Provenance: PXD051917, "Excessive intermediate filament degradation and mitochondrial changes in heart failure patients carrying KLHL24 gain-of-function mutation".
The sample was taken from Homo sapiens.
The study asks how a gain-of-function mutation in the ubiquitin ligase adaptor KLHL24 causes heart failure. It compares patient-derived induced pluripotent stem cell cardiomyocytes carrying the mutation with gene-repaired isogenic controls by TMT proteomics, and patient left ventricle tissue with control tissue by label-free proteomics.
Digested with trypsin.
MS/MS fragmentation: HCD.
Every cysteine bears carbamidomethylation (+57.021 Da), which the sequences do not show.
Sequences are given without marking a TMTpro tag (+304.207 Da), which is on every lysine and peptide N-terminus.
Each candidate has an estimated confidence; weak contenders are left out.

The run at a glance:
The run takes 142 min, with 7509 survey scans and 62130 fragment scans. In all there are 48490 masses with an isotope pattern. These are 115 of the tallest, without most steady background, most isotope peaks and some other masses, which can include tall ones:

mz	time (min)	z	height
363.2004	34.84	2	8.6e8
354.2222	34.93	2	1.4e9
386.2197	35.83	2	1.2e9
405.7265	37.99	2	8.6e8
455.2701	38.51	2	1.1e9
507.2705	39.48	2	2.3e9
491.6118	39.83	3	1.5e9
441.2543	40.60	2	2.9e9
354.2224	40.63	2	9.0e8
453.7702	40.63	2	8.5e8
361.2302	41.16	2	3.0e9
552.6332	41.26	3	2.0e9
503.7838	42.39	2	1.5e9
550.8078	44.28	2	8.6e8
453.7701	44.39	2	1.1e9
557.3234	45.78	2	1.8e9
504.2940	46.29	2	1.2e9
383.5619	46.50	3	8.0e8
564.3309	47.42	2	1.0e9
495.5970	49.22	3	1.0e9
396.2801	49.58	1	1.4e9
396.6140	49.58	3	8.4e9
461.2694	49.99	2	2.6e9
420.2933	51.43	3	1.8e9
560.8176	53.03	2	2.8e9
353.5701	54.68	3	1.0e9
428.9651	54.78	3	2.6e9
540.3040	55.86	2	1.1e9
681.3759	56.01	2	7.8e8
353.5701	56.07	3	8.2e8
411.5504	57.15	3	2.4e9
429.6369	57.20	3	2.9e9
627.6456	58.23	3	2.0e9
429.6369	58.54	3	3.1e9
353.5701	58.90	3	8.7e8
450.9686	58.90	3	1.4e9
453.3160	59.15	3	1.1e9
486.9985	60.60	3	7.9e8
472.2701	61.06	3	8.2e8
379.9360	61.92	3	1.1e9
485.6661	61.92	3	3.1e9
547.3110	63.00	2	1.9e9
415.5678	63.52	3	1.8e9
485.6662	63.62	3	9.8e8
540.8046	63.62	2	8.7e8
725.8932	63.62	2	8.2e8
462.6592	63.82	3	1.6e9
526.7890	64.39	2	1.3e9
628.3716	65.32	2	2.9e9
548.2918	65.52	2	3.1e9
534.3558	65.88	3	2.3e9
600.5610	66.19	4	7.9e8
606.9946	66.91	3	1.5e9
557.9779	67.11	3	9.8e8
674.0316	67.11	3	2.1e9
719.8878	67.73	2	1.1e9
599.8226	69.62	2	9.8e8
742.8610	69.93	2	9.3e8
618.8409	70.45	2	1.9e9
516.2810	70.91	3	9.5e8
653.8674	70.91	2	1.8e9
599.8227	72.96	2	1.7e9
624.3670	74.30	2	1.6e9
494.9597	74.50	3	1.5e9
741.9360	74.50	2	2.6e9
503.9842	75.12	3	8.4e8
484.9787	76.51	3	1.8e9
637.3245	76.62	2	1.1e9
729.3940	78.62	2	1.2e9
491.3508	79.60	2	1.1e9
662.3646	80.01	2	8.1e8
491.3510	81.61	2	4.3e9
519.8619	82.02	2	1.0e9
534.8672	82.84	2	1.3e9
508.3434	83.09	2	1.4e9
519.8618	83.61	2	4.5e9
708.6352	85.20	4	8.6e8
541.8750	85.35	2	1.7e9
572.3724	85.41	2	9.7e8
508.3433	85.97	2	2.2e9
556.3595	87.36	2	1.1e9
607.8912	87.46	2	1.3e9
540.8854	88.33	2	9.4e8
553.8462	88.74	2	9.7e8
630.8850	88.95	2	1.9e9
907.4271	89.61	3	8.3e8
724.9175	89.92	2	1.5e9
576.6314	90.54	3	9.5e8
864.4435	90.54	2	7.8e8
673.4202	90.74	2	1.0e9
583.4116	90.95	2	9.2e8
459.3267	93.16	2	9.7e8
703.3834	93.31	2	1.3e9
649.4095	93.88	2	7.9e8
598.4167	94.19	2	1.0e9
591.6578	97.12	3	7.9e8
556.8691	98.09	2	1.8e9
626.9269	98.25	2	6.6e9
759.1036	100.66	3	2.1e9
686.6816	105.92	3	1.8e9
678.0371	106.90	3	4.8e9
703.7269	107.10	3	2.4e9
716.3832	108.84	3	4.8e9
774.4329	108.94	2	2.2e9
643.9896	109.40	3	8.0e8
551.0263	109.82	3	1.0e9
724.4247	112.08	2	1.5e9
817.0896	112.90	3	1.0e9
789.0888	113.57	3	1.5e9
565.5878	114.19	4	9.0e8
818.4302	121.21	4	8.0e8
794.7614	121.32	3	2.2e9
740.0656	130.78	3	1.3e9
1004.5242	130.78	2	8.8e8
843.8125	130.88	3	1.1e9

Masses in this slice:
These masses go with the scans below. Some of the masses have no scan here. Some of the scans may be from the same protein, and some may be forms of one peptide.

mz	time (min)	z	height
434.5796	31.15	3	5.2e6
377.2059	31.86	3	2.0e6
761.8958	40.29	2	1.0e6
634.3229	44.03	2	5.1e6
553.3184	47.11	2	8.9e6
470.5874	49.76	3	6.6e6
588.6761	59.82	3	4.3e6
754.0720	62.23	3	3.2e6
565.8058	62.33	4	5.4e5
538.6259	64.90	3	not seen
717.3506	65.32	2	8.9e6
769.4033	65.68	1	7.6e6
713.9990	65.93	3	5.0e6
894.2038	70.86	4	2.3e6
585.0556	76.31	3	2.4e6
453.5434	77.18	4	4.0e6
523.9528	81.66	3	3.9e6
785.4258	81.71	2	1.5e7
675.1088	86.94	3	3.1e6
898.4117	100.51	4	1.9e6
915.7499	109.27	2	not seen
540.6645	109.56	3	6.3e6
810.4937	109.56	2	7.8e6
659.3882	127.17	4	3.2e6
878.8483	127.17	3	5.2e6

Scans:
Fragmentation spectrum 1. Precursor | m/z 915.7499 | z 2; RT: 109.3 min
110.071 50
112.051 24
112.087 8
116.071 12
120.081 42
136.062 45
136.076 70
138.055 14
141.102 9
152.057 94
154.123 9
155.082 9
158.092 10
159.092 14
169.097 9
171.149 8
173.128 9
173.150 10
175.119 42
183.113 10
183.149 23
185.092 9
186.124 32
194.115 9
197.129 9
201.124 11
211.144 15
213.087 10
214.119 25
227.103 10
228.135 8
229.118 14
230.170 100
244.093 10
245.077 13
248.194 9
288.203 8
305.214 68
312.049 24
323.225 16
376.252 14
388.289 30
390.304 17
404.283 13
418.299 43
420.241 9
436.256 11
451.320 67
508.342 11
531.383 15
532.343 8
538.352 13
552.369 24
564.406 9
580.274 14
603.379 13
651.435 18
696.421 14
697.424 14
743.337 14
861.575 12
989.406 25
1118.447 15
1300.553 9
Assigned peaks: -
Top candidate: no confident match

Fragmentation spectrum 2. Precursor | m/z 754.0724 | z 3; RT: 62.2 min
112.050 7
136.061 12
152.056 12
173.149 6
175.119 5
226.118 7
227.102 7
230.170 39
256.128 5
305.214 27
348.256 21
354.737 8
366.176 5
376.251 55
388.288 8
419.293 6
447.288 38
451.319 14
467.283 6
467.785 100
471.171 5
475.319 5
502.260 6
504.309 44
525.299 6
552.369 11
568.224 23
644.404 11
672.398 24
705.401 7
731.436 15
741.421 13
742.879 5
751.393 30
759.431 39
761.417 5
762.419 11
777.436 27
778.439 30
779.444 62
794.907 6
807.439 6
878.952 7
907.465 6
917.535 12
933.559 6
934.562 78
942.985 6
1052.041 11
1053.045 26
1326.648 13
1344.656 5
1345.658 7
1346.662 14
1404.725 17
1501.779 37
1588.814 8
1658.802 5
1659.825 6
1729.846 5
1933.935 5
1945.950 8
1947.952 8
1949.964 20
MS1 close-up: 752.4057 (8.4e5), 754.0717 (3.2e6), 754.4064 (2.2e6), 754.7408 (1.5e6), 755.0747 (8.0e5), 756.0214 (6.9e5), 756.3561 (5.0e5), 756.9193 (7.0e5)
Assigned peaks:
* 226.118 = internal-AGP
* 227.102 = internal-PE
* 256.128 = internal-PAS
* 305.214 = tag ion
* 348.256 = a1
* 354.737 = y3^2
* 376.251 = b1
* 419.293 = a2
* 447.288 = b2
* 451.319 = y1
* 467.785 = y5^2
* 471.171 = internal-PEED
* 504.309 = b3
* 525.299 = y6^2
* 552.369 = y2
* 568.224 = internal-PPEED
* 644.404 = a5
* 672.398 = b5
* 731.436 = a6
* 741.421 = b6-18
* 742.879 = y10-17^2
* 751.393 = y10^2
* 759.431 = b6
* 794.907 = y11^2
* 878.952 = y13^2
* 907.465 = y14^2
* 917.535 = y5-17
* 934.562 = y5
* 942.985 = y15^2
* 1326.648 = b11
* 1404.725 = y9
* 1501.779 = y10
* 1588.814 = y11
Top candidate: AAGPASPPEEDPERTK
Confidence in the match: very strong
Other possibilities: -
From: Zinc finger protein 512B (ZNF512B, Q96KM6)

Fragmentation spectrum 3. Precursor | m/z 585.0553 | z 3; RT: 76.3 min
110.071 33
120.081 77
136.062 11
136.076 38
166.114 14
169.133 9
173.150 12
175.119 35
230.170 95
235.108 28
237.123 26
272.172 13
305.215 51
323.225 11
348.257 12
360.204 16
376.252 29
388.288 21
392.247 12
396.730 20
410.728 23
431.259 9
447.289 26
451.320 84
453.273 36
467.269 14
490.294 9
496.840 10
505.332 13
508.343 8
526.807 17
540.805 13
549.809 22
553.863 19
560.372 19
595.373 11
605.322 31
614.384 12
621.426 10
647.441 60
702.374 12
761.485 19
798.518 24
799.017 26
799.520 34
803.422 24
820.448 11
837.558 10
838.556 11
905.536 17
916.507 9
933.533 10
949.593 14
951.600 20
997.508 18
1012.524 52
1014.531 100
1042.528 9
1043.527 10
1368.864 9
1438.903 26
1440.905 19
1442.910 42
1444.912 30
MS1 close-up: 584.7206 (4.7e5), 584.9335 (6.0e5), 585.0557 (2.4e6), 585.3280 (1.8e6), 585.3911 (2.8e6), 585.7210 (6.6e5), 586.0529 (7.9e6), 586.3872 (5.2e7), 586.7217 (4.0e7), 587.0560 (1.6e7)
Assigned peaks:
* 305.215 = tag ion
* 348.257 = a1
* 376.252 = b1
* 447.289 = b2
* 451.320 = y1
* 496.840 = b4^2
* 553.863 = b5^2
* 560.372 = b3
* 647.441 = y3
* 761.485 = y4
Top candidate: AALKNPVK
Confidence in the match: very strong
Other possibilities: -
From: Probable ATP-dependent RNA helicase DDX47 (DDX47, Q9H0S4)

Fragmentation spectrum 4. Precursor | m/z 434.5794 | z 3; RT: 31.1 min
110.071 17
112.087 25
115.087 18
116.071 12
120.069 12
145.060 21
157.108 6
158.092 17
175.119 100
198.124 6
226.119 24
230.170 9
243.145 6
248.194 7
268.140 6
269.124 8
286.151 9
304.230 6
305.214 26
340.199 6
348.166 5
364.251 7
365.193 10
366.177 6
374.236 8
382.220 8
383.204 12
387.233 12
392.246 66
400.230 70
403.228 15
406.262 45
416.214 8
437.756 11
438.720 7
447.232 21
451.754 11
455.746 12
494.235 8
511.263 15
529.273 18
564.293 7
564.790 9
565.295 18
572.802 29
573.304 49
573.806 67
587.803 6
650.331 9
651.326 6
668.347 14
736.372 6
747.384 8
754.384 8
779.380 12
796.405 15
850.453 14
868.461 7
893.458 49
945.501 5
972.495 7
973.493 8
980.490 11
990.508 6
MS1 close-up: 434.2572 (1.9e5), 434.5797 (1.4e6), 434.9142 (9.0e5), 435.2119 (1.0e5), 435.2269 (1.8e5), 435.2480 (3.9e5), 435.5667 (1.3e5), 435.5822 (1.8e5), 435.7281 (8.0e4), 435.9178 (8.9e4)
Assigned peaks:
* 112.087 = immonium R-17
* 157.108 = y1-18
* 158.092 = y1-17
* 175.119 = y1
* 198.124 = internal-PQ-28
* 226.119 = internal-PQ
* 286.151 = y2-17
* 305.214 = tag ion
* 364.251 = a1
* 382.220 = y3-18
* 383.204 = y3-17
* 387.233 = b4^2
* 392.246 = b1
* 400.230 = y3
* 447.232 = y7-17^2
* 451.754 = b5^2
* 455.746 = y7^2
* 511.263 = y4-18
* 529.273 = y4
* 668.347 = y5-17
* 736.372 = internal-PQREPQ
* 796.405 = y6-17
* 893.458 = y7-17
Top candidate: SPQREPQR
Confidence in the match: very strong
Other possibilities: -
From: Serine/threonine-protein kinase PAK 4 (PAK4, O96013)

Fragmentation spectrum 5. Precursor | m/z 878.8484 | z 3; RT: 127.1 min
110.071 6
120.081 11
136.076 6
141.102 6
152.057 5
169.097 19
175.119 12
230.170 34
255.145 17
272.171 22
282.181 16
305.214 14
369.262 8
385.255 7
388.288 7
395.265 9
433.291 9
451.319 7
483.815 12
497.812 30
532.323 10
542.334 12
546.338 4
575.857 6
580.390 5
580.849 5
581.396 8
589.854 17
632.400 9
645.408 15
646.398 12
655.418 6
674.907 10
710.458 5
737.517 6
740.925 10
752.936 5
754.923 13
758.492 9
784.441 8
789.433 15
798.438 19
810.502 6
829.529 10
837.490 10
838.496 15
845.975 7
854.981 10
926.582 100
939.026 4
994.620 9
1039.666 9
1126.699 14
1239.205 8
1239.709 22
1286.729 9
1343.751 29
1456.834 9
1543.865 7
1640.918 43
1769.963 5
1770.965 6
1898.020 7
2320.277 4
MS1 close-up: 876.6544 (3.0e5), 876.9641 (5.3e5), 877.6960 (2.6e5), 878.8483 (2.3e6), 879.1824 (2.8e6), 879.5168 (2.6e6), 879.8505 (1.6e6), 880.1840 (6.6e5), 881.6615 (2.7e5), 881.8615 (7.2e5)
Assigned peaks:
* 120.081 = immonium F
* 141.102 = internal-PA-28
* 169.097 = internal-PA
* 175.119 = y1
* 255.145 = y2-17
* 272.171 = y2
* 282.181 = internal-IPA
* 305.214 = tag ion
* 369.262 = b1^2
* 385.255 = y3
* 395.265 = internal-IPAI
* 433.291 = b2^2
* 497.812 = b3^2
* 532.323 = y4
* 542.334 = internal-PAILF
* 546.338 = b4^2
* 580.849 = b5-18^2
* 589.854 = b5^2
* 645.408 = y5
* 646.398 = b6^2
* 655.418 = internal-PAILFL
* 674.907 = b7^2
* 737.517 = b1
* 754.923 = b8^2
* 758.492 = y6
* 789.433 = b9-18^2
* 798.438 = b9^2
* 829.529 = y7
* 845.975 = b10-18^2
* 854.981 = b10^2
* 926.582 = y8
* 939.026 = b12^2
* 994.620 = b3
* 1039.666 = y9
* 1126.699 = y10
* 1286.729 = y11
* 1343.751 = y12
* 1456.834 = y13
* 1543.865 = y14
* 1640.918 = y15
* 1769.963 = y16
* 1770.965 = y16 iso1
* 1898.020 = y17
Top candidate: KQEPSLGCSIPAILFLPR
Confidence in the match: very strong
Other possibilities: -
From: C-C motif chemokine 21 (CCL21, O00585)

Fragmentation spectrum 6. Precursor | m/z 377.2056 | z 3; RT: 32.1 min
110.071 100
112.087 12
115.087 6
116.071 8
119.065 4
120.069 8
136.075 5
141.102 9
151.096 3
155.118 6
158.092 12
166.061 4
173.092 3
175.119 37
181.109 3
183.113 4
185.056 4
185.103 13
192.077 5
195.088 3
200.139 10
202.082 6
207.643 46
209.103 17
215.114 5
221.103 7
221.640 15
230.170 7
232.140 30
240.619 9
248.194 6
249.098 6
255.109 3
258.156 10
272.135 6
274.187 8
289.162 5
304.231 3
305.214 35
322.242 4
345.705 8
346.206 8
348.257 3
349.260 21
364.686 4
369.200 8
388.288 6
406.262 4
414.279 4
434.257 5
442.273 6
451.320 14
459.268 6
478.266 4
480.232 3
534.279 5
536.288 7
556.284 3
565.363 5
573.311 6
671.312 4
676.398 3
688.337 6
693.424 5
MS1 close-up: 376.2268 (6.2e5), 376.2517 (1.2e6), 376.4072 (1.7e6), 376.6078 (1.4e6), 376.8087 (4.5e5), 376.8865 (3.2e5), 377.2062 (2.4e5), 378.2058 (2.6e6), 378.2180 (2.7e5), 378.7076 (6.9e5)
Assigned peaks:
* 110.071 = immonium H
* 112.087 = immonium R-17
* 158.092 = y1-17
* 175.119 = y1
* 221.640 = b1^2
* 272.135 = y2-17
* 289.162 = y2
* 305.214 = tag ion
* 364.686 = b4^2
* 414.279 = a1
* 442.273 = b1
* 459.268 = y4
* 556.284 = y5-17
* 573.311 = y5
* 671.312 = y6-17
* 688.337 = y6
Top candidate: HDNGLNR
Confidence in the match: very strong
Other possibilities: -
From: F-box/WD repeat-containing protein 9 (FBXW9, Q5XUX1)

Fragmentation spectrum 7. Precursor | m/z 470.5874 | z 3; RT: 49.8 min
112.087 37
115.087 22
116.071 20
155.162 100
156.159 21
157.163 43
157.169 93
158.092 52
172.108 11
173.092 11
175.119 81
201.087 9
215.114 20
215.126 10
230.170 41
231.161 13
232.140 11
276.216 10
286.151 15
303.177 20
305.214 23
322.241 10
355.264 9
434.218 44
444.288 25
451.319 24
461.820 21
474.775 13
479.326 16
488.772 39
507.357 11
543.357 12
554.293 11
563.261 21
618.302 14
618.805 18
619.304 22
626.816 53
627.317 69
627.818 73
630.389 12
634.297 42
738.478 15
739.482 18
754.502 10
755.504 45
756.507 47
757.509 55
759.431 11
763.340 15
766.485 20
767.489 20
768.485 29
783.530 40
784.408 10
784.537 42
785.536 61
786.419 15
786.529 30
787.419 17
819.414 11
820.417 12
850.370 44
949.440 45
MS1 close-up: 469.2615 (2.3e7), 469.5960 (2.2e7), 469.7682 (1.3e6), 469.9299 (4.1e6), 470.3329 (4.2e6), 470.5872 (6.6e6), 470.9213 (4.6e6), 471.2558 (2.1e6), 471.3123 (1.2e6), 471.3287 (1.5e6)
Assigned peaks:
* 112.087 = immonium R-17
* 158.092 = y1-17
* 175.119 = y1
* 215.114 = y2-17
* 231.161 = b1^2
* 232.140 = y2
* 286.151 = y3-17
* 303.177 = y3
* 305.214 = tag ion
* 434.218 = y4
* 488.772 = b6^2
* 543.357 = b2-17
* 554.293 = b7^2
* 563.261 = y5
* 630.389 = b3-17
* 634.297 = y6
* 759.431 = b4-17
* 763.340 = y7
* 850.370 = y8
* 949.440 = y9
Top candidate: RVSEAEMAGR
Confidence in the match: very strong
Other possibilities: -
From: Fibulin-2 (FBLN2, P98095)

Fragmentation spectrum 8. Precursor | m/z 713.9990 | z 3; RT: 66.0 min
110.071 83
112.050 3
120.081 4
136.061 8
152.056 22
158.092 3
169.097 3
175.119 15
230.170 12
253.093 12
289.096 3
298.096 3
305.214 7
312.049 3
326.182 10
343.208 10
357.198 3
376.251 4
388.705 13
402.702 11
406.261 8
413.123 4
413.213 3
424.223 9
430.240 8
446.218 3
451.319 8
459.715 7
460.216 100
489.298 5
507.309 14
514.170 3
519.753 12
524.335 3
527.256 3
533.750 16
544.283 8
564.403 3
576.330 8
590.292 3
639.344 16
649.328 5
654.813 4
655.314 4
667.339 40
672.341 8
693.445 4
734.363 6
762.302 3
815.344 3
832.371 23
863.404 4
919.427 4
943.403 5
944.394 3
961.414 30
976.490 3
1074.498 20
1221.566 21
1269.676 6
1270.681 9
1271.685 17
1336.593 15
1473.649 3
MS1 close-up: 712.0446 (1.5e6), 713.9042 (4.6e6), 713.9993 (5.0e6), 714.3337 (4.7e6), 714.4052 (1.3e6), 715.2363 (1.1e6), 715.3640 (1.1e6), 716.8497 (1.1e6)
Assigned peaks:
* 110.071 = immonium H
* 120.081 = immonium F
* 158.092 = y1-17
* 169.097 = internal-PA
* 175.119 = y1
* 253.093 = internal-HD
* 289.096 = internal-CQ
* 298.096 = internal-CH
* 305.214 = tag ion
* 326.182 = y3-17
* 343.208 = y3
* 402.702 = b4^2
* 406.261 = b1
* 413.123 = internal-CHD
* 413.213 = y4-17
* 430.240 = y4
* 460.216 = b5^2
* 489.298 = b2-18
* 507.309 = b2
* 514.170 = internal-TCHD
* 527.256 = y5-17
* 533.750 = b6^2
* 544.283 = y5
* 590.292 = b7^2
* 639.344 = a3
* 649.328 = b3-18
* 654.813 = b8^2
* 655.314 = y6-17
* 667.339 = b3
* 672.341 = y6
* 815.344 = y7-17
* 832.371 = y7
* 919.427 = b5
* 943.403 = y8-18
* 944.394 = y8-17
* 961.414 = y8
* 1074.498 = y9
* 1221.566 = y10
* 1336.593 = y11
* 1473.649 = y12
Top candidate: TTCHDFLECQNSPAR
Confidence in the match: very strong
Other possibilities: -
From: Fibulin-2 (FBLN2, P98095)
Probably co-isolated: ANEDELK/2 at m/z 713.90, with y1 451.319, y2 564.403, y3 693.445, b4 734.363, b5 863.404, b6 976.490

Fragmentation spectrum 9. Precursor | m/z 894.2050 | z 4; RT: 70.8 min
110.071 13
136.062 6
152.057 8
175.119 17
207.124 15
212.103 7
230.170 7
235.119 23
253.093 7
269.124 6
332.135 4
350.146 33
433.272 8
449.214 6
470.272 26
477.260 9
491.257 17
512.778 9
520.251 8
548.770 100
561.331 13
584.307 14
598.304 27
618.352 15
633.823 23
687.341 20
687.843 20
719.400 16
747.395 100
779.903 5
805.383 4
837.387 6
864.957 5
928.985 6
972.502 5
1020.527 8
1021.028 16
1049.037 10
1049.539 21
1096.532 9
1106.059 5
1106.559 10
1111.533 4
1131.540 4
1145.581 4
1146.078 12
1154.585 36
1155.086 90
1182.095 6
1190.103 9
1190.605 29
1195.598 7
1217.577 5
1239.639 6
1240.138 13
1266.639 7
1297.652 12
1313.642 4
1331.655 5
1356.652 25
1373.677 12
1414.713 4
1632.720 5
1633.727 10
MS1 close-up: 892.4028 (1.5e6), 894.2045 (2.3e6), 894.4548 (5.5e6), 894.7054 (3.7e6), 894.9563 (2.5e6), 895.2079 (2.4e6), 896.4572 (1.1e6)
Assigned peaks:
* 110.071 = immonium H
* 175.119 = y1
* 207.124 = internal-PH-28
* 212.103 = internal-PN
* 235.119 = internal-PH
* 253.093 = internal-HD
* 269.124 = internal-PNG
* 350.146 = internal-PHD
* 433.272 = b2
* 449.214 = internal-PHDV
* 470.272 = y4
* 491.257 = b7^2
* 520.251 = internal-PHDVA
* 548.770 = b8^2
* 561.331 = b3
* 598.304 = b9^2
* 618.352 = b4
* 633.823 = b10^2
* 687.341 = y13^2
* 687.843 = y13^2 iso1
* 719.400 = a5
* 747.395 = b5
* 1020.527 = y21^2
* 1021.028 = y21^2 iso1
* 1049.037 = y22^2
* 1049.539 = y22^2 iso1
* 1096.532 = b8
* 1106.059 = y23^2
* 1106.559 = y23^2 iso1
* 1131.540 = y11-17
* 1145.581 = y24-18^2
* 1146.078 = y24-17^2
* 1154.585 = y24^2
* 1155.086 = y24^2 iso1
* 1190.103 = y25^2
* 1195.598 = b9
* 1239.639 = y26^2
* 1240.138 = y26^2 iso1
* 1266.639 = b10
* 1356.652 = y13-17
* 1373.677 = y13
Top candidate: GAQGEPHDVAPNGPSAGGLAIPQSSSSSSRPPTR
Confidence in the match: strong
Other possibilities: -
From: Serine/threonine-protein kinase PAK 4 (PAK4, O96013)

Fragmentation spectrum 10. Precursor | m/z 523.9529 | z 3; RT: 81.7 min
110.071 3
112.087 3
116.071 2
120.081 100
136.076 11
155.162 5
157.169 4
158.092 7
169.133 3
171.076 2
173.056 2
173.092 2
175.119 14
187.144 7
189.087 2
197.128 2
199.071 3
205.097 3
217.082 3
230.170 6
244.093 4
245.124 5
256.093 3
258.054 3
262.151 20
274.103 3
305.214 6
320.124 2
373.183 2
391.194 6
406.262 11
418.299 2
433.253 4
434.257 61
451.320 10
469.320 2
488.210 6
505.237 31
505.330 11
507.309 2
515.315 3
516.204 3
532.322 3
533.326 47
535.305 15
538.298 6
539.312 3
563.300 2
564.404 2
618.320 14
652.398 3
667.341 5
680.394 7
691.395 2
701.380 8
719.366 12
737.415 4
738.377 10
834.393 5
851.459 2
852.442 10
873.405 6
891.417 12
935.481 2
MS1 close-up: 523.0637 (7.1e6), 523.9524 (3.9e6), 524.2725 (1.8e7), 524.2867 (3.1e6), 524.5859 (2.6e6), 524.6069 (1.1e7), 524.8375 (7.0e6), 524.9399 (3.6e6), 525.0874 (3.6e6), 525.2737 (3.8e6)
Assigned peaks:
* 112.087 = immonium R-17
* 136.076 = immonium Y
* 158.092 = y1-17
* 175.119 = y1
* 305.214 = tag ion
* 406.262 = b1
* 507.309 = a2
* 535.305 = b2
* 538.298 = y4
* 667.341 = y5
* 701.380 = b4-18
* 738.377 = y6
* 851.459 = y7
Top candidate: TEPSIAEYTVR
Confidence in the match: very strong
Other possibilities: -
From: DnaJ homolog subfamily C member 3 (DNAJC3, Q13217)
Probably co-isolated: EVFGDTLNESR/3 at m/z 524.27, with y2 262.151, y3 391.194, y4 505.237, b2 533.326, y5 618.320, b3 680.394, y6 719.366, b4 737.415, y7 834.393, b5 852.442, y8 891.417

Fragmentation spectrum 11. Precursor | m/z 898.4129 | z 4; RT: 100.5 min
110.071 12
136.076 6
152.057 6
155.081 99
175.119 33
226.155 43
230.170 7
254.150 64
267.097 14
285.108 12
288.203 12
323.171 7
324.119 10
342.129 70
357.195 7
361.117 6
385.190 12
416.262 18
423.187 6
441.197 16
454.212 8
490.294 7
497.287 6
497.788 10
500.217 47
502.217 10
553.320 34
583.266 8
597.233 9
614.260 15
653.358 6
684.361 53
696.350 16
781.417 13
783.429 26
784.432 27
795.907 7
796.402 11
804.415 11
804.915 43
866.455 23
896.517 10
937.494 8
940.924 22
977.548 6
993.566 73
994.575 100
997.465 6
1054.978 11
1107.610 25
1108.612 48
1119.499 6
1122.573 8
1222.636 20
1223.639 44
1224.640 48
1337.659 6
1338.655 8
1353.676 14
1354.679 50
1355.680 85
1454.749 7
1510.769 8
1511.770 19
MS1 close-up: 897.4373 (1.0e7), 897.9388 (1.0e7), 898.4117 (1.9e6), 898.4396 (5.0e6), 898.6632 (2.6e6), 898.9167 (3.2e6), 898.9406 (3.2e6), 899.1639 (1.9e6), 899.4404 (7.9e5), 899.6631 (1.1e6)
Assigned peaks:
* 110.071 = immonium H
* 136.076 = immonium Y
* 175.119 = y1
* 490.294 = b2
* 583.266 = y4
* 653.358 = b3
* 696.350 = y5
* 781.417 = b4
* 866.455 = y7
* 937.494 = y8
* 940.924 = b14^2
* 997.465 = b15^2
* 1054.978 = b16^2
* 1119.499 = b17^2
* 1122.573 = y10
Top candidate: QGYQLAEDGHTCTDIDECAQGAGILCTFR
Confidence in the match: strong
Other possibilities: -
From: Fibulin-2 (FBLN2, P98095)

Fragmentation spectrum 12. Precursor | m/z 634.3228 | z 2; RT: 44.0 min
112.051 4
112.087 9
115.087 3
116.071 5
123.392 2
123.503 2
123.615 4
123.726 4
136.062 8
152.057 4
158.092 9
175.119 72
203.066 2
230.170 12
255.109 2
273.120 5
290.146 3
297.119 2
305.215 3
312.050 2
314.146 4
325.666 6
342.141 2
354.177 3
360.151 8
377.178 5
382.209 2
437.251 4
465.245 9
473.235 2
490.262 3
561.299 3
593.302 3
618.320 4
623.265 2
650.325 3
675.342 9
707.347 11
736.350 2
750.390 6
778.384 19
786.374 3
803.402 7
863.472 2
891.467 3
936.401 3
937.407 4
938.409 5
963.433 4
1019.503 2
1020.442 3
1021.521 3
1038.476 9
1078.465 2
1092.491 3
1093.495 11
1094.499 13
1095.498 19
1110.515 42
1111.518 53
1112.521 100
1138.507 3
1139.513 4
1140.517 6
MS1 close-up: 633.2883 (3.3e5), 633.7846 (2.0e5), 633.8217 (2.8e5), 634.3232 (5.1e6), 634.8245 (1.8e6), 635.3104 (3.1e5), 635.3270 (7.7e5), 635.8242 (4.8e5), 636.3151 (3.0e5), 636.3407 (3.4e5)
Assigned peaks:
* 112.087 = immonium R-17
* 158.092 = y1-17
* 175.119 = y1
* 273.120 = y2-17
* 290.146 = y2
* 305.215 = tag ion
* 314.146 = internal-QGGA
* 360.151 = y3-17
* 377.178 = y3
* 437.251 = a1
* 465.245 = b1
* 473.235 = y4-17
* 490.262 = y4
* 561.299 = y5
* 593.302 = b2
* 618.320 = y6
* 650.325 = b3
* 675.342 = y7
* 707.347 = b4
* 750.390 = a5
* 778.384 = b5
* 786.374 = y8-17
* 803.402 = y8
* 863.472 = a6
* 891.467 = b6
Top candidate: CQGGAISDR
Confidence in the match: very strong
Other possibilities: -
From: Zinc finger protein 512B (ZNF512B, Q96KM6)

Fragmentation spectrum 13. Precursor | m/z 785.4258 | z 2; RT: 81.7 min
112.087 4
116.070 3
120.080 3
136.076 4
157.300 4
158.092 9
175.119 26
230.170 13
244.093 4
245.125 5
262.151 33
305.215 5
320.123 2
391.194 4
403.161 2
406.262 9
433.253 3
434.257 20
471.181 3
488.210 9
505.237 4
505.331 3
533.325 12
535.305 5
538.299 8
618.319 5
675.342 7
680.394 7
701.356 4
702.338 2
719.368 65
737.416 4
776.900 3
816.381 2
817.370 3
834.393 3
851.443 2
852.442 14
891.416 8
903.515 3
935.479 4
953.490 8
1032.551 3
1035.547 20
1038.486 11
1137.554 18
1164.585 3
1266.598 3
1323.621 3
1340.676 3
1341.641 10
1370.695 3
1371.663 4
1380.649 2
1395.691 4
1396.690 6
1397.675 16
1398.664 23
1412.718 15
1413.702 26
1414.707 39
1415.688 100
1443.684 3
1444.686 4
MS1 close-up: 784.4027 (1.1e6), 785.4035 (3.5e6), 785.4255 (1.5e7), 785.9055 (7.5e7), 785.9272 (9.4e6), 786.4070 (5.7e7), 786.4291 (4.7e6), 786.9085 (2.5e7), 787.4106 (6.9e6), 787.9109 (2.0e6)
Same neutral mass as scan 10, at another charge and at about the same time. Shared peaks include scan 10's b1, b2, y1 and y4.
Assigned peaks:
* 112.087 = immonium R-17
* 136.076 = immonium Y
* 158.092 = y1-17
* 175.119 = y1
* 305.215 = tag ion
* 406.262 = b1
* 535.305 = b2
* 538.299 = y4
* 903.515 = b6
* 1032.551 = b7
* 1035.547 = y9
* 1164.585 = y10
Top candidate: TEPSIAEYTVR
Confidence in the match: strong
Other possibilities: -
From: DnaJ homolog subfamily C member 3 (DNAJC3, Q13217)
Probably co-isolated: EVFGDTLNESR/2 at m/z 785.91, with y2 262.151, y3 391.194, y4 505.237, b2 533.325, y5 618.319, b3 680.394, y6 719.368, b4 737.416, y7 834.393, b5 852.442, y8 891.416, b6 953.490, y9 1038.486, y10 1137.554, b10 1396.690

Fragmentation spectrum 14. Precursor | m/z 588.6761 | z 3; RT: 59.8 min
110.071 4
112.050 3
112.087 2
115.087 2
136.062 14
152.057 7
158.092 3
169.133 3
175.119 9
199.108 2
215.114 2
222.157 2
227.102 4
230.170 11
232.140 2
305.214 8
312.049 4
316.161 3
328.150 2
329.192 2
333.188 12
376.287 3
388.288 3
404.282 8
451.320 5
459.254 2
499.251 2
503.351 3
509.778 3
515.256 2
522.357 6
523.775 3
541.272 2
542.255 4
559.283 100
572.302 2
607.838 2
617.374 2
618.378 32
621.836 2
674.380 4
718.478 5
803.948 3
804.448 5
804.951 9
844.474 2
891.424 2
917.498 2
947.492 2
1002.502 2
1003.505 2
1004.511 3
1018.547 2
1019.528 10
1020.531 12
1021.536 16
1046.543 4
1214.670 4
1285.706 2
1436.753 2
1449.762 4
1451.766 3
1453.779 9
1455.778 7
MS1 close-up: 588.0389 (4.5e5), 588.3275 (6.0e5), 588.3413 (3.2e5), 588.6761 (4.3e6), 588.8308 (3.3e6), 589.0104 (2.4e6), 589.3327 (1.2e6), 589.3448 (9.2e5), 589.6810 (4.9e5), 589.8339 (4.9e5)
Assigned peaks:
* 112.087 = immonium R-17
* 305.214 = tag ion
* 451.320 = y1
* 459.254 = b5^2
* 522.357 = y2
* 523.775 = b6^2
* 572.302 = b7^2
* 621.836 = b8^2
* 674.380 = b3-17
* 718.478 = y4
* 917.498 = b5
* 1018.547 = a6
* 1046.543 = b6
Top candidate: ERTPEEPVAK
Confidence in the match: strong
Other possibilities: -
From: Zinc finger protein 512B (ZNF512B, Q96KM6)
Probably co-isolated: VVDPETGR/2 at m/z 588.83, with y1 175.119, y2 232.140, y3 333.188, b2 503.351, y5 559.283, b3 618.378, b5 844.474

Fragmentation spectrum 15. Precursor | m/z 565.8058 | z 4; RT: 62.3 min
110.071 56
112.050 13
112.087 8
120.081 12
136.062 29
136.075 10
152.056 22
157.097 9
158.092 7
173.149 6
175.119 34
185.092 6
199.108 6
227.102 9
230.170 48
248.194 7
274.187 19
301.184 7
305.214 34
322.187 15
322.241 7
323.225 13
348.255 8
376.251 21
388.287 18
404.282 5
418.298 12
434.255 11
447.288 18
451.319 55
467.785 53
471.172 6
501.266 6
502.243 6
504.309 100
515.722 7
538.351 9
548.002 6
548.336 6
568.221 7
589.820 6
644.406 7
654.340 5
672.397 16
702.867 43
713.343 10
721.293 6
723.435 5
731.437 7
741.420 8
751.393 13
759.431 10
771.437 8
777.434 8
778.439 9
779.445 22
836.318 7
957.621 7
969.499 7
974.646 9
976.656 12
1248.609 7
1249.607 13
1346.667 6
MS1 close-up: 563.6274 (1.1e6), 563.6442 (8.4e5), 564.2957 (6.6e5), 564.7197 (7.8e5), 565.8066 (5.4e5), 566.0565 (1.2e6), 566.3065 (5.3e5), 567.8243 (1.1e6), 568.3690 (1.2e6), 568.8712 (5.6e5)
The same neutral mass as scan 2, in a different charge state and at about the same time. Shared peaks include that scan's b1, b2, b3, b5, b6, y1, y5^2 and y10^2.
Assigned peaks:
* 112.087 = immonium R-17
* 305.214 = tag ion
* 348.255 = a1
* 376.251 = b1
* 447.288 = b2
* 451.319 = y1
* 467.785 = y5^2
* 471.172 = internal-PEED
* 501.266 = y10^3
* 504.309 = b3
* 568.221 = internal-PPEED
* 589.820 = y7^2
* 644.406 = a5
* 654.340 = y8^2
* 672.397 = b5
* 702.867 = y9^2
* 731.437 = a6
* 741.420 = b6-18
* 751.393 = y10^2
* 759.431 = b6
Top candidate: AAGPASPPEEDPERTK
Confidence in the match: very strong
Other possibilities: -
From: Zinc finger protein 512B (ZNF512B, Q96KM6)

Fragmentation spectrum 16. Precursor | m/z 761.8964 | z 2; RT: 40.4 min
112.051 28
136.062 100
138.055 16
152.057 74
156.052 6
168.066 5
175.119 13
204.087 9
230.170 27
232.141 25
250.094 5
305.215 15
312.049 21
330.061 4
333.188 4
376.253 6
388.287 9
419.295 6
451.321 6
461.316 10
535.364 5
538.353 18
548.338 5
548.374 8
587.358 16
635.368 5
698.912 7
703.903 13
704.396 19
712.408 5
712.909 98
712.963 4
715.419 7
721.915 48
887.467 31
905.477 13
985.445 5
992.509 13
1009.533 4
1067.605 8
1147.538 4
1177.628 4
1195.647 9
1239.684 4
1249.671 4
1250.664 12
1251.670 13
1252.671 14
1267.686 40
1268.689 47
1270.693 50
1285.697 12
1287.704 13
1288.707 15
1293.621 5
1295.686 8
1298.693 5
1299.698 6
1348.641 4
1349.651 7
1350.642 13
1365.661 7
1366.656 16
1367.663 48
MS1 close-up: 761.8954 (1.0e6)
Assigned peaks:
* 175.119 = y1
* 232.141 = y2
* 305.215 = tag ion
* 376.253 = b1
* 548.338 = b3
* 635.368 = b4
* 704.396 = b5-18
* 1147.538 = y11
Top candidate: ATASSPTQQDGR
Confidence in the match: strong
Other possibilities: -
From: Centrosome-associated protein CEP250 (CEP250, Q9BV73)

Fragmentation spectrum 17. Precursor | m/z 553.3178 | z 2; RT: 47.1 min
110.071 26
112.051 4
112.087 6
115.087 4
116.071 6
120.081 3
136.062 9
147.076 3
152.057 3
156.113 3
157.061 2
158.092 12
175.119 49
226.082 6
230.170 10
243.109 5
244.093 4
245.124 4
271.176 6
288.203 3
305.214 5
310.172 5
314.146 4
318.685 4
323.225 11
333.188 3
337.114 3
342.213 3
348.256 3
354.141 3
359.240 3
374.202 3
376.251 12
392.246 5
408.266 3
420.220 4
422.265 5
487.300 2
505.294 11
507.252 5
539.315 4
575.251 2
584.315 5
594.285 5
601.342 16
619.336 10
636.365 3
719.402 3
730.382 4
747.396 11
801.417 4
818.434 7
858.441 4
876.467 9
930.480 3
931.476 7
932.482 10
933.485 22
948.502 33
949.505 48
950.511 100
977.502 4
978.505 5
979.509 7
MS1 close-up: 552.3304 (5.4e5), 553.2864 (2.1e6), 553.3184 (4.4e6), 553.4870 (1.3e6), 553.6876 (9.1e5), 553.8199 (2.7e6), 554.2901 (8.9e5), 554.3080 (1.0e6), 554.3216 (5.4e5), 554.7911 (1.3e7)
Assigned peaks:
* 112.087 = immonium R-17
* 158.092 = y1-17
* 175.119 = y1
* 271.176 = y2-17
* 288.203 = y2
* 305.214 = tag ion
* 314.146 = internal-NQA
* 342.213 = y3-17
* 348.256 = a1
* 359.240 = y3
* 376.251 = b1
* 487.300 = y4
* 505.294 = b2
* 584.315 = y5-17
* 601.342 = y5
* 619.336 = b3
* 719.402 = a4
* 730.382 = y6
* 747.396 = b4
* 818.434 = b5
Top candidate: AENQALR
Confidence in the match: very strong
Other possibilities: -
From: Zinc finger protein 512B (ZNF512B, Q96KM6)

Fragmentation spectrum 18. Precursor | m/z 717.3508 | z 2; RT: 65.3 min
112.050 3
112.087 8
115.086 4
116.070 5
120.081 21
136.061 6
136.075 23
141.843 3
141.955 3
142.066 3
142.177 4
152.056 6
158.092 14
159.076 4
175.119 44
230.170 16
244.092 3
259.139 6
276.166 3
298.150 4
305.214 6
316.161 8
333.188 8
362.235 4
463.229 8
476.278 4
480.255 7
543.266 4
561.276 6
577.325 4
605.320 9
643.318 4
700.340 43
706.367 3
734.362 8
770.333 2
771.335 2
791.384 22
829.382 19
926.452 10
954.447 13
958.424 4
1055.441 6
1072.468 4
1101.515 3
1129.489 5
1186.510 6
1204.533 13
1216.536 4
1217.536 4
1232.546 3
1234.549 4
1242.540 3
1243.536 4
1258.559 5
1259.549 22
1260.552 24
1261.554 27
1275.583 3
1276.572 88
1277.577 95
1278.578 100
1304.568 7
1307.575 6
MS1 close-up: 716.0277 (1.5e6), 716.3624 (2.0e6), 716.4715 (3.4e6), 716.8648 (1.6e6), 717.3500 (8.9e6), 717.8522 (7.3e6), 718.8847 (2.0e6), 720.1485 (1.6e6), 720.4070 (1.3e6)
Assigned peaks:
* 112.087 = immonium R-17
* 120.081 = immonium F
* 136.075 = immonium Y
* 158.092 = y1-17
* 175.119 = y1
* 259.139 = y2-17
* 276.166 = y2
* 305.214 = tag ion
* 316.161 = y3-17
* 333.188 = y3
* 362.235 = b1
* 463.229 = y4-17
* 476.278 = b2
* 480.255 = y4
* 577.325 = a3
* 605.320 = b3
* 643.318 = y5
* 700.340 = y6
* 706.367 = a4
* 734.362 = b4
* 791.384 = b5
* 829.382 = y7
* 926.452 = a6
* 954.447 = b6
* 958.424 = y8
* 1055.441 = y9-17
* 1072.468 = y9
* 1101.515 = b7
Top candidate: GNEEGYFGTR
Confidence in the match: very strong
Other possibilities: -
From: Fibulin-2 (FBLN2, P98095)

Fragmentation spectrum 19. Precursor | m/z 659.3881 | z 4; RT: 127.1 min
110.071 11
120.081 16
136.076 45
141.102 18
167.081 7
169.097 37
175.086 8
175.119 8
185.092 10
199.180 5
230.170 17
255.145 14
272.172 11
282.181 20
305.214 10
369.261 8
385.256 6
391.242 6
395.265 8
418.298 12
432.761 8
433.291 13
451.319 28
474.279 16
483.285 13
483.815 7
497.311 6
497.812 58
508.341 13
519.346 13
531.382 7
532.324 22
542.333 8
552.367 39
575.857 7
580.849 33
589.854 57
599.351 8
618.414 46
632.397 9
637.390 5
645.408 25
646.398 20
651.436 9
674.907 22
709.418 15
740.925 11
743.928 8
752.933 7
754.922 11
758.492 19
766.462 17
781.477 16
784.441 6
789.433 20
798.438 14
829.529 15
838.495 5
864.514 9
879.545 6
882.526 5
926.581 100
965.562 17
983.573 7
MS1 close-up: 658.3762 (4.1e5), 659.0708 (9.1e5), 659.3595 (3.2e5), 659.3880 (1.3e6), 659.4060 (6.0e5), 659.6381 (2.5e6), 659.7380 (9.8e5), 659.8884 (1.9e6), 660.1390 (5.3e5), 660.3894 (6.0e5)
The same neutral mass as scan 5, in a different charge state and at about the same time. Recurring here: that scan's y1, y2, y3, y4, y5, y6, y7 and y8.
Assigned peaks:
* 120.081 = immonium F
* 141.102 = internal-PA-28
* 167.081 = internal-PS-18
* 169.097 = internal-PA
* 175.119 = y1
* 185.092 = internal-PS
* 255.145 = y2-17
* 272.172 = y2
* 282.181 = internal-IPA
* 305.214 = tag ion
* 369.261 = b1^2
* 385.256 = y3
* 395.265 = internal-IPAI
* 433.291 = b2^2
* 497.812 = b3^2
* 532.324 = y4
* 542.333 = internal-PAILF
* 580.849 = b5-18^2
* 589.854 = b5^2
* 637.390 = b6-18^2
* 645.408 = y5
* 646.398 = b6^2
* 674.907 = b7^2
* 754.922 = b8^2
* 758.492 = y6
* 789.433 = b9-18^2
* 798.438 = b9^2
* 829.529 = y7
* 926.581 = y8
Top candidate: KQEPSLGCSIPAILFLPR
Confidence in the match: very strong
Other possibilities: -
From: C-C motif chemokine 21 (CCL21, O00585)
Probably co-isolated: LTVYTTLIDVTK/3 at m/z 659.07, with y1 451.319, b2 519.346, y2 552.367, b3 618.414, y3 651.436, y4 766.462, b4 781.477, y5 879.545, b5 882.526, b6 983.573

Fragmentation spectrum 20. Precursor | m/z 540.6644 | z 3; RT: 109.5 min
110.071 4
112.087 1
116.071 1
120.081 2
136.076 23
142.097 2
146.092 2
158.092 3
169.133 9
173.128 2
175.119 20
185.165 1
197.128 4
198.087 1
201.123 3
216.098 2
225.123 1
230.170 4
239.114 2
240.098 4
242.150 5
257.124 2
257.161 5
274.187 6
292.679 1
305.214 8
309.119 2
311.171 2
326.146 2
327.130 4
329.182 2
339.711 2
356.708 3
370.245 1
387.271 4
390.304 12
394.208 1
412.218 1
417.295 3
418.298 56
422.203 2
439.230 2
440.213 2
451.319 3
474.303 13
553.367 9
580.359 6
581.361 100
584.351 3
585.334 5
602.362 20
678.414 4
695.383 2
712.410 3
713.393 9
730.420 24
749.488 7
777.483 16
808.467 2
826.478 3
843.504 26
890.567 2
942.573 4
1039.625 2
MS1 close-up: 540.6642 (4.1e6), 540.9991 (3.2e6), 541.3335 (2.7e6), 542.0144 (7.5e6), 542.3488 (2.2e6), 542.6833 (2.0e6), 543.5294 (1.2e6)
Assigned peaks:
* 112.087 = immonium R-17
* 136.076 = immonium Y
* 158.092 = y1-17
* 169.133 = internal-PV-28
* 173.128 = internal-SL-28
* 175.119 = y1
* 197.128 = internal-PV
* 198.087 = internal-QS-18
* 201.123 = internal-SL
* 216.098 = internal-QS
* 242.150 = internal-LQ
* 257.124 = internal-QQ
* 257.161 = y2-17
* 274.187 = y2
* 292.679 = y5-18^2
* 305.214 = tag ion
* 311.171 = internal-QSL-18
* 329.182 = internal-QSL
* 356.708 = y6-18^2
* 370.245 = y3-17
* 387.271 = y3
* 390.304 = a1
* 418.298 = b1
* 474.303 = y4
* 553.367 = a2
* 581.361 = b2
* 584.351 = y5-18
* 585.334 = y5-17
* 602.362 = y5
* 678.414 = b3
* 712.410 = y6-18
* 713.393 = y6-17
* 730.420 = y6
* 749.488 = a4
* 777.483 = b4
* 826.478 = y7-17
* 843.504 = y7
* 890.567 = b5
* 942.573 = y8
* 1039.625 = y9
Top candidate: LYPVLQQSLVR
Confidence in the match: very strong
Other possibilities: -
From: Exosome complex component MTR3 (EXOSC6, Q5RKV6)

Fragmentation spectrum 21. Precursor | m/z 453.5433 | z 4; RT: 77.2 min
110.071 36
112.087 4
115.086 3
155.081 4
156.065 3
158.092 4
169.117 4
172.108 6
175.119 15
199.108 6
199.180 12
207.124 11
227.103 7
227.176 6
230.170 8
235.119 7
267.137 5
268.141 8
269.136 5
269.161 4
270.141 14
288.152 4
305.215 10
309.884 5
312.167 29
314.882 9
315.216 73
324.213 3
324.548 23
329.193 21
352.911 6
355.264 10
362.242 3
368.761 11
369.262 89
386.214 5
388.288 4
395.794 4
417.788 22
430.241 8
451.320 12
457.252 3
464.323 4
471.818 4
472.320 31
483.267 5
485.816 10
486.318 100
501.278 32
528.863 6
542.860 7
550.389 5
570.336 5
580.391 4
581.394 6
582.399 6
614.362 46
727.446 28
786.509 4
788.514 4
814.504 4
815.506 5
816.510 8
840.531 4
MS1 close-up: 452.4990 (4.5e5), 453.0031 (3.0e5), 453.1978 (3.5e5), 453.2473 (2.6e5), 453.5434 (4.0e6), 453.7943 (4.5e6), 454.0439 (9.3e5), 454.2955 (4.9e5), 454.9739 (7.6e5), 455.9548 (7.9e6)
Assigned peaks:
* 110.071 = immonium H
* 112.087 = immonium R-17
* 155.081 = internal-PG
* 158.092 = y1-17
* 175.119 = y1
* 199.108 = internal-TP
* 199.180 = internal-II-28
* 207.124 = internal-PH-28
* 227.176 = internal-II
* 235.119 = internal-PH
* 305.215 = tag ion
* 312.167 = y3-17
* 324.548 = b3^3
* 329.193 = y3
* 362.242 = b4^3
* 369.262 = b1^2
* 417.788 = b2^2
* 430.241 = y4
* 483.267 = y5-18
* 486.318 = b3^2
* 501.278 = y5
* 542.860 = b4^2
* 614.362 = y6
* 727.446 = y7
* 840.531 = y8
Top candidate: KPHIIIATPGR
Confidence in the match: very strong
Other possibilities: -
From: Probable ATP-dependent RNA helicase DDX47 (DDX47, Q9H0S4)

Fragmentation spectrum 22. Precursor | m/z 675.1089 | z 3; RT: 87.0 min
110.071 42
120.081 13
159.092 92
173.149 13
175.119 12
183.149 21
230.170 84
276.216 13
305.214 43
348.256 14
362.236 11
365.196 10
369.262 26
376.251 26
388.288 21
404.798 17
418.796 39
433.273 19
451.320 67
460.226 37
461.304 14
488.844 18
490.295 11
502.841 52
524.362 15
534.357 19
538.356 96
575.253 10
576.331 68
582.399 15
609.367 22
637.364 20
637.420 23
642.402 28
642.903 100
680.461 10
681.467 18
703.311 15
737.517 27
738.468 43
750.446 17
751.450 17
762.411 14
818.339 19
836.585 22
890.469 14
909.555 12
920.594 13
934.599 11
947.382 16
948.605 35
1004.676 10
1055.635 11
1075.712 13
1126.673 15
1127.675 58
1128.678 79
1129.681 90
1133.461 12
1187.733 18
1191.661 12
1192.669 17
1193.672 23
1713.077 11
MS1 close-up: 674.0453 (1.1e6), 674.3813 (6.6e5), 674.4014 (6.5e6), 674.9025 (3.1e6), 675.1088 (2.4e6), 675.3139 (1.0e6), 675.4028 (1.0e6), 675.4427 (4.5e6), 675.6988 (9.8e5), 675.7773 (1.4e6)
Assigned peaks:
* 305.214 = tag ion
* 369.262 = b1^2
* 418.796 = b2^2
* 451.320 = y1
* 502.841 = b4^2
* 538.356 = y2
* 637.420 = y3
* 737.517 = b1
* 738.468 = y4
* 836.585 = b2
* 948.605 = y6
* 1004.676 = b4
* 1075.712 = b5
* 1187.733 = y9
Top candidate: KVPAAPITVSK
Confidence in the match: very strong
Other possibilities: -
From: Zinc finger protein 512B (ZNF512B, Q96KM6)

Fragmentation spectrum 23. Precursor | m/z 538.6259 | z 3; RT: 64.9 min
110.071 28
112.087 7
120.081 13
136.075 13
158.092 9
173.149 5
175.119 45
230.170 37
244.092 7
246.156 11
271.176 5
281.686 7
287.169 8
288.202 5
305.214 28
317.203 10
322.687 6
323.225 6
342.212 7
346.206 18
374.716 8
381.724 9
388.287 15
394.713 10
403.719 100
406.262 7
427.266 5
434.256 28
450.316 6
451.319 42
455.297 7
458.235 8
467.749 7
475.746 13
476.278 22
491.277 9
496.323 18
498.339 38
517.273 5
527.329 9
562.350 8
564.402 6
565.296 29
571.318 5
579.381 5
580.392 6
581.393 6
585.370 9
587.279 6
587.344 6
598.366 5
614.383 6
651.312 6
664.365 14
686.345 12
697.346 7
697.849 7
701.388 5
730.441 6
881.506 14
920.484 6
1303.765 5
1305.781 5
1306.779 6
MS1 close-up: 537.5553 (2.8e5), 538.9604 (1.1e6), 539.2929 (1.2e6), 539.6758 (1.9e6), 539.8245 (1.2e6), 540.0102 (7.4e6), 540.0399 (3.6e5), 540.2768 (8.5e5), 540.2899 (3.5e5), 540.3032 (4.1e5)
Assigned peaks:
* 112.087 = immonium R-17
* 158.092 = y1-17
* 175.119 = y1
* 271.176 = y2-17
* 288.202 = y2
* 305.214 = tag ion
* 342.212 = y3-17
* 476.278 = b3
* 527.329 = y5
* 598.366 = y6
* 701.388 = b6
Top candidate: GGGPAGAGGEAPAALR selected as M+1
Confidence in the match: moderate
Other possibilities: -
From: Exosome complex component MTR3 (EXOSC6, Q5RKV6), if the peptide is right

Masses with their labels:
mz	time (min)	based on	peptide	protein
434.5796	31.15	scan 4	SPQREPQR	PAK4
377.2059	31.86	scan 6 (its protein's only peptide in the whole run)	HDNGLNR	FBXW9 (rests on one peptide)
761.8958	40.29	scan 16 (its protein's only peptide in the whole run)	ATASSPTQQDGR	CEP250 (rests on one peptide)
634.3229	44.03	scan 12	CQGGAISDR	ZNF512B
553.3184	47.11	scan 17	AENQALR	ZNF512B
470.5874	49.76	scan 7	RVSEAEMAGR	FBLN2
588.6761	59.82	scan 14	ERTPEEPVAK	ZNF512B
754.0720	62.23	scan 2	AAGPASPPEEDPERTK	ZNF512B
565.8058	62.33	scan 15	AAGPASPPEEDPERTK	ZNF512B
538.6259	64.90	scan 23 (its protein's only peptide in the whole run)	GGGPAGAGGEAPAALR selected as M+1 (uncertain)	EXOSC6, if the peptide is right (rests on one peptide)
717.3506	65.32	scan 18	GNEEGYFGTR	FBLN2
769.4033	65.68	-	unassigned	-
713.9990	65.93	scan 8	TTCHDFLECQNSPAR	FBLN2
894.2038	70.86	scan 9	GAQGEPHDVAPNGPSAGGLAIPQSSSSSSRPPTR	PAK4
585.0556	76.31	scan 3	AALKNPVK	DDX47
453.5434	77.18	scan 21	KPHIIIATPGR	DDX47
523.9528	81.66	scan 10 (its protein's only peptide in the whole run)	TEPSIAEYTVR	DNAJC3 (rests on one peptide)
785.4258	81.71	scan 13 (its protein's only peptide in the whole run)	TEPSIAEYTVR	DNAJC3 (rests on one peptide)
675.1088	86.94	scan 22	KVPAAPITVSK	ZNF512B
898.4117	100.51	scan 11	QGYQLAEDGHTCTDIDECAQGAGILCTFR	FBLN2
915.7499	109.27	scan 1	unassigned	-
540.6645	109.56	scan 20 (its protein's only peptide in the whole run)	LYPVLQQSLVR	EXOSC6 (rests on one peptide)
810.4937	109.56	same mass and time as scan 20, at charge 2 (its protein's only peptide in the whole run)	LYPVLQQSLVR	EXOSC6 (rests on one peptide)
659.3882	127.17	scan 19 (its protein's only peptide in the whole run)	KQEPSLGCSIPAILFLPR	CCL21 (rests on one peptide)
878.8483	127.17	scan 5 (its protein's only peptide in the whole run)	KQEPSLGCSIPAILFLPR	CCL21 (rests on one peptide)

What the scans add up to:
- Scans 2, 12, 14, 15, 17 and 22: 5 peptides of Zinc finger protein 512B (ZNF512B, Q96KM6). These scans cover residues 79-85, 129-137, 404-419, 472-482 and 850-859 of its 892 residues.
- Scans 3 and 21: 2 peptides of Probable ATP-dependent RNA helicase DDX47 (DDX47, Q9H0S4). These scans cover residues 142-152 and 218-225 of its 455 residues.
- Scans 4 and 9: 2 peptides of Serine/threonine-protein kinase PAK 4 (PAK4, O96013). These scans cover residues 219-252 and 291-298 of its 591 residues.
- Scans 7, 8, 11 and 18: 4 peptides of Fibulin-2 (FBLN2, P98095). These scans cover residues 576-585, 969-997, 1071-1085 and 1124-1133 of its 1184 residues.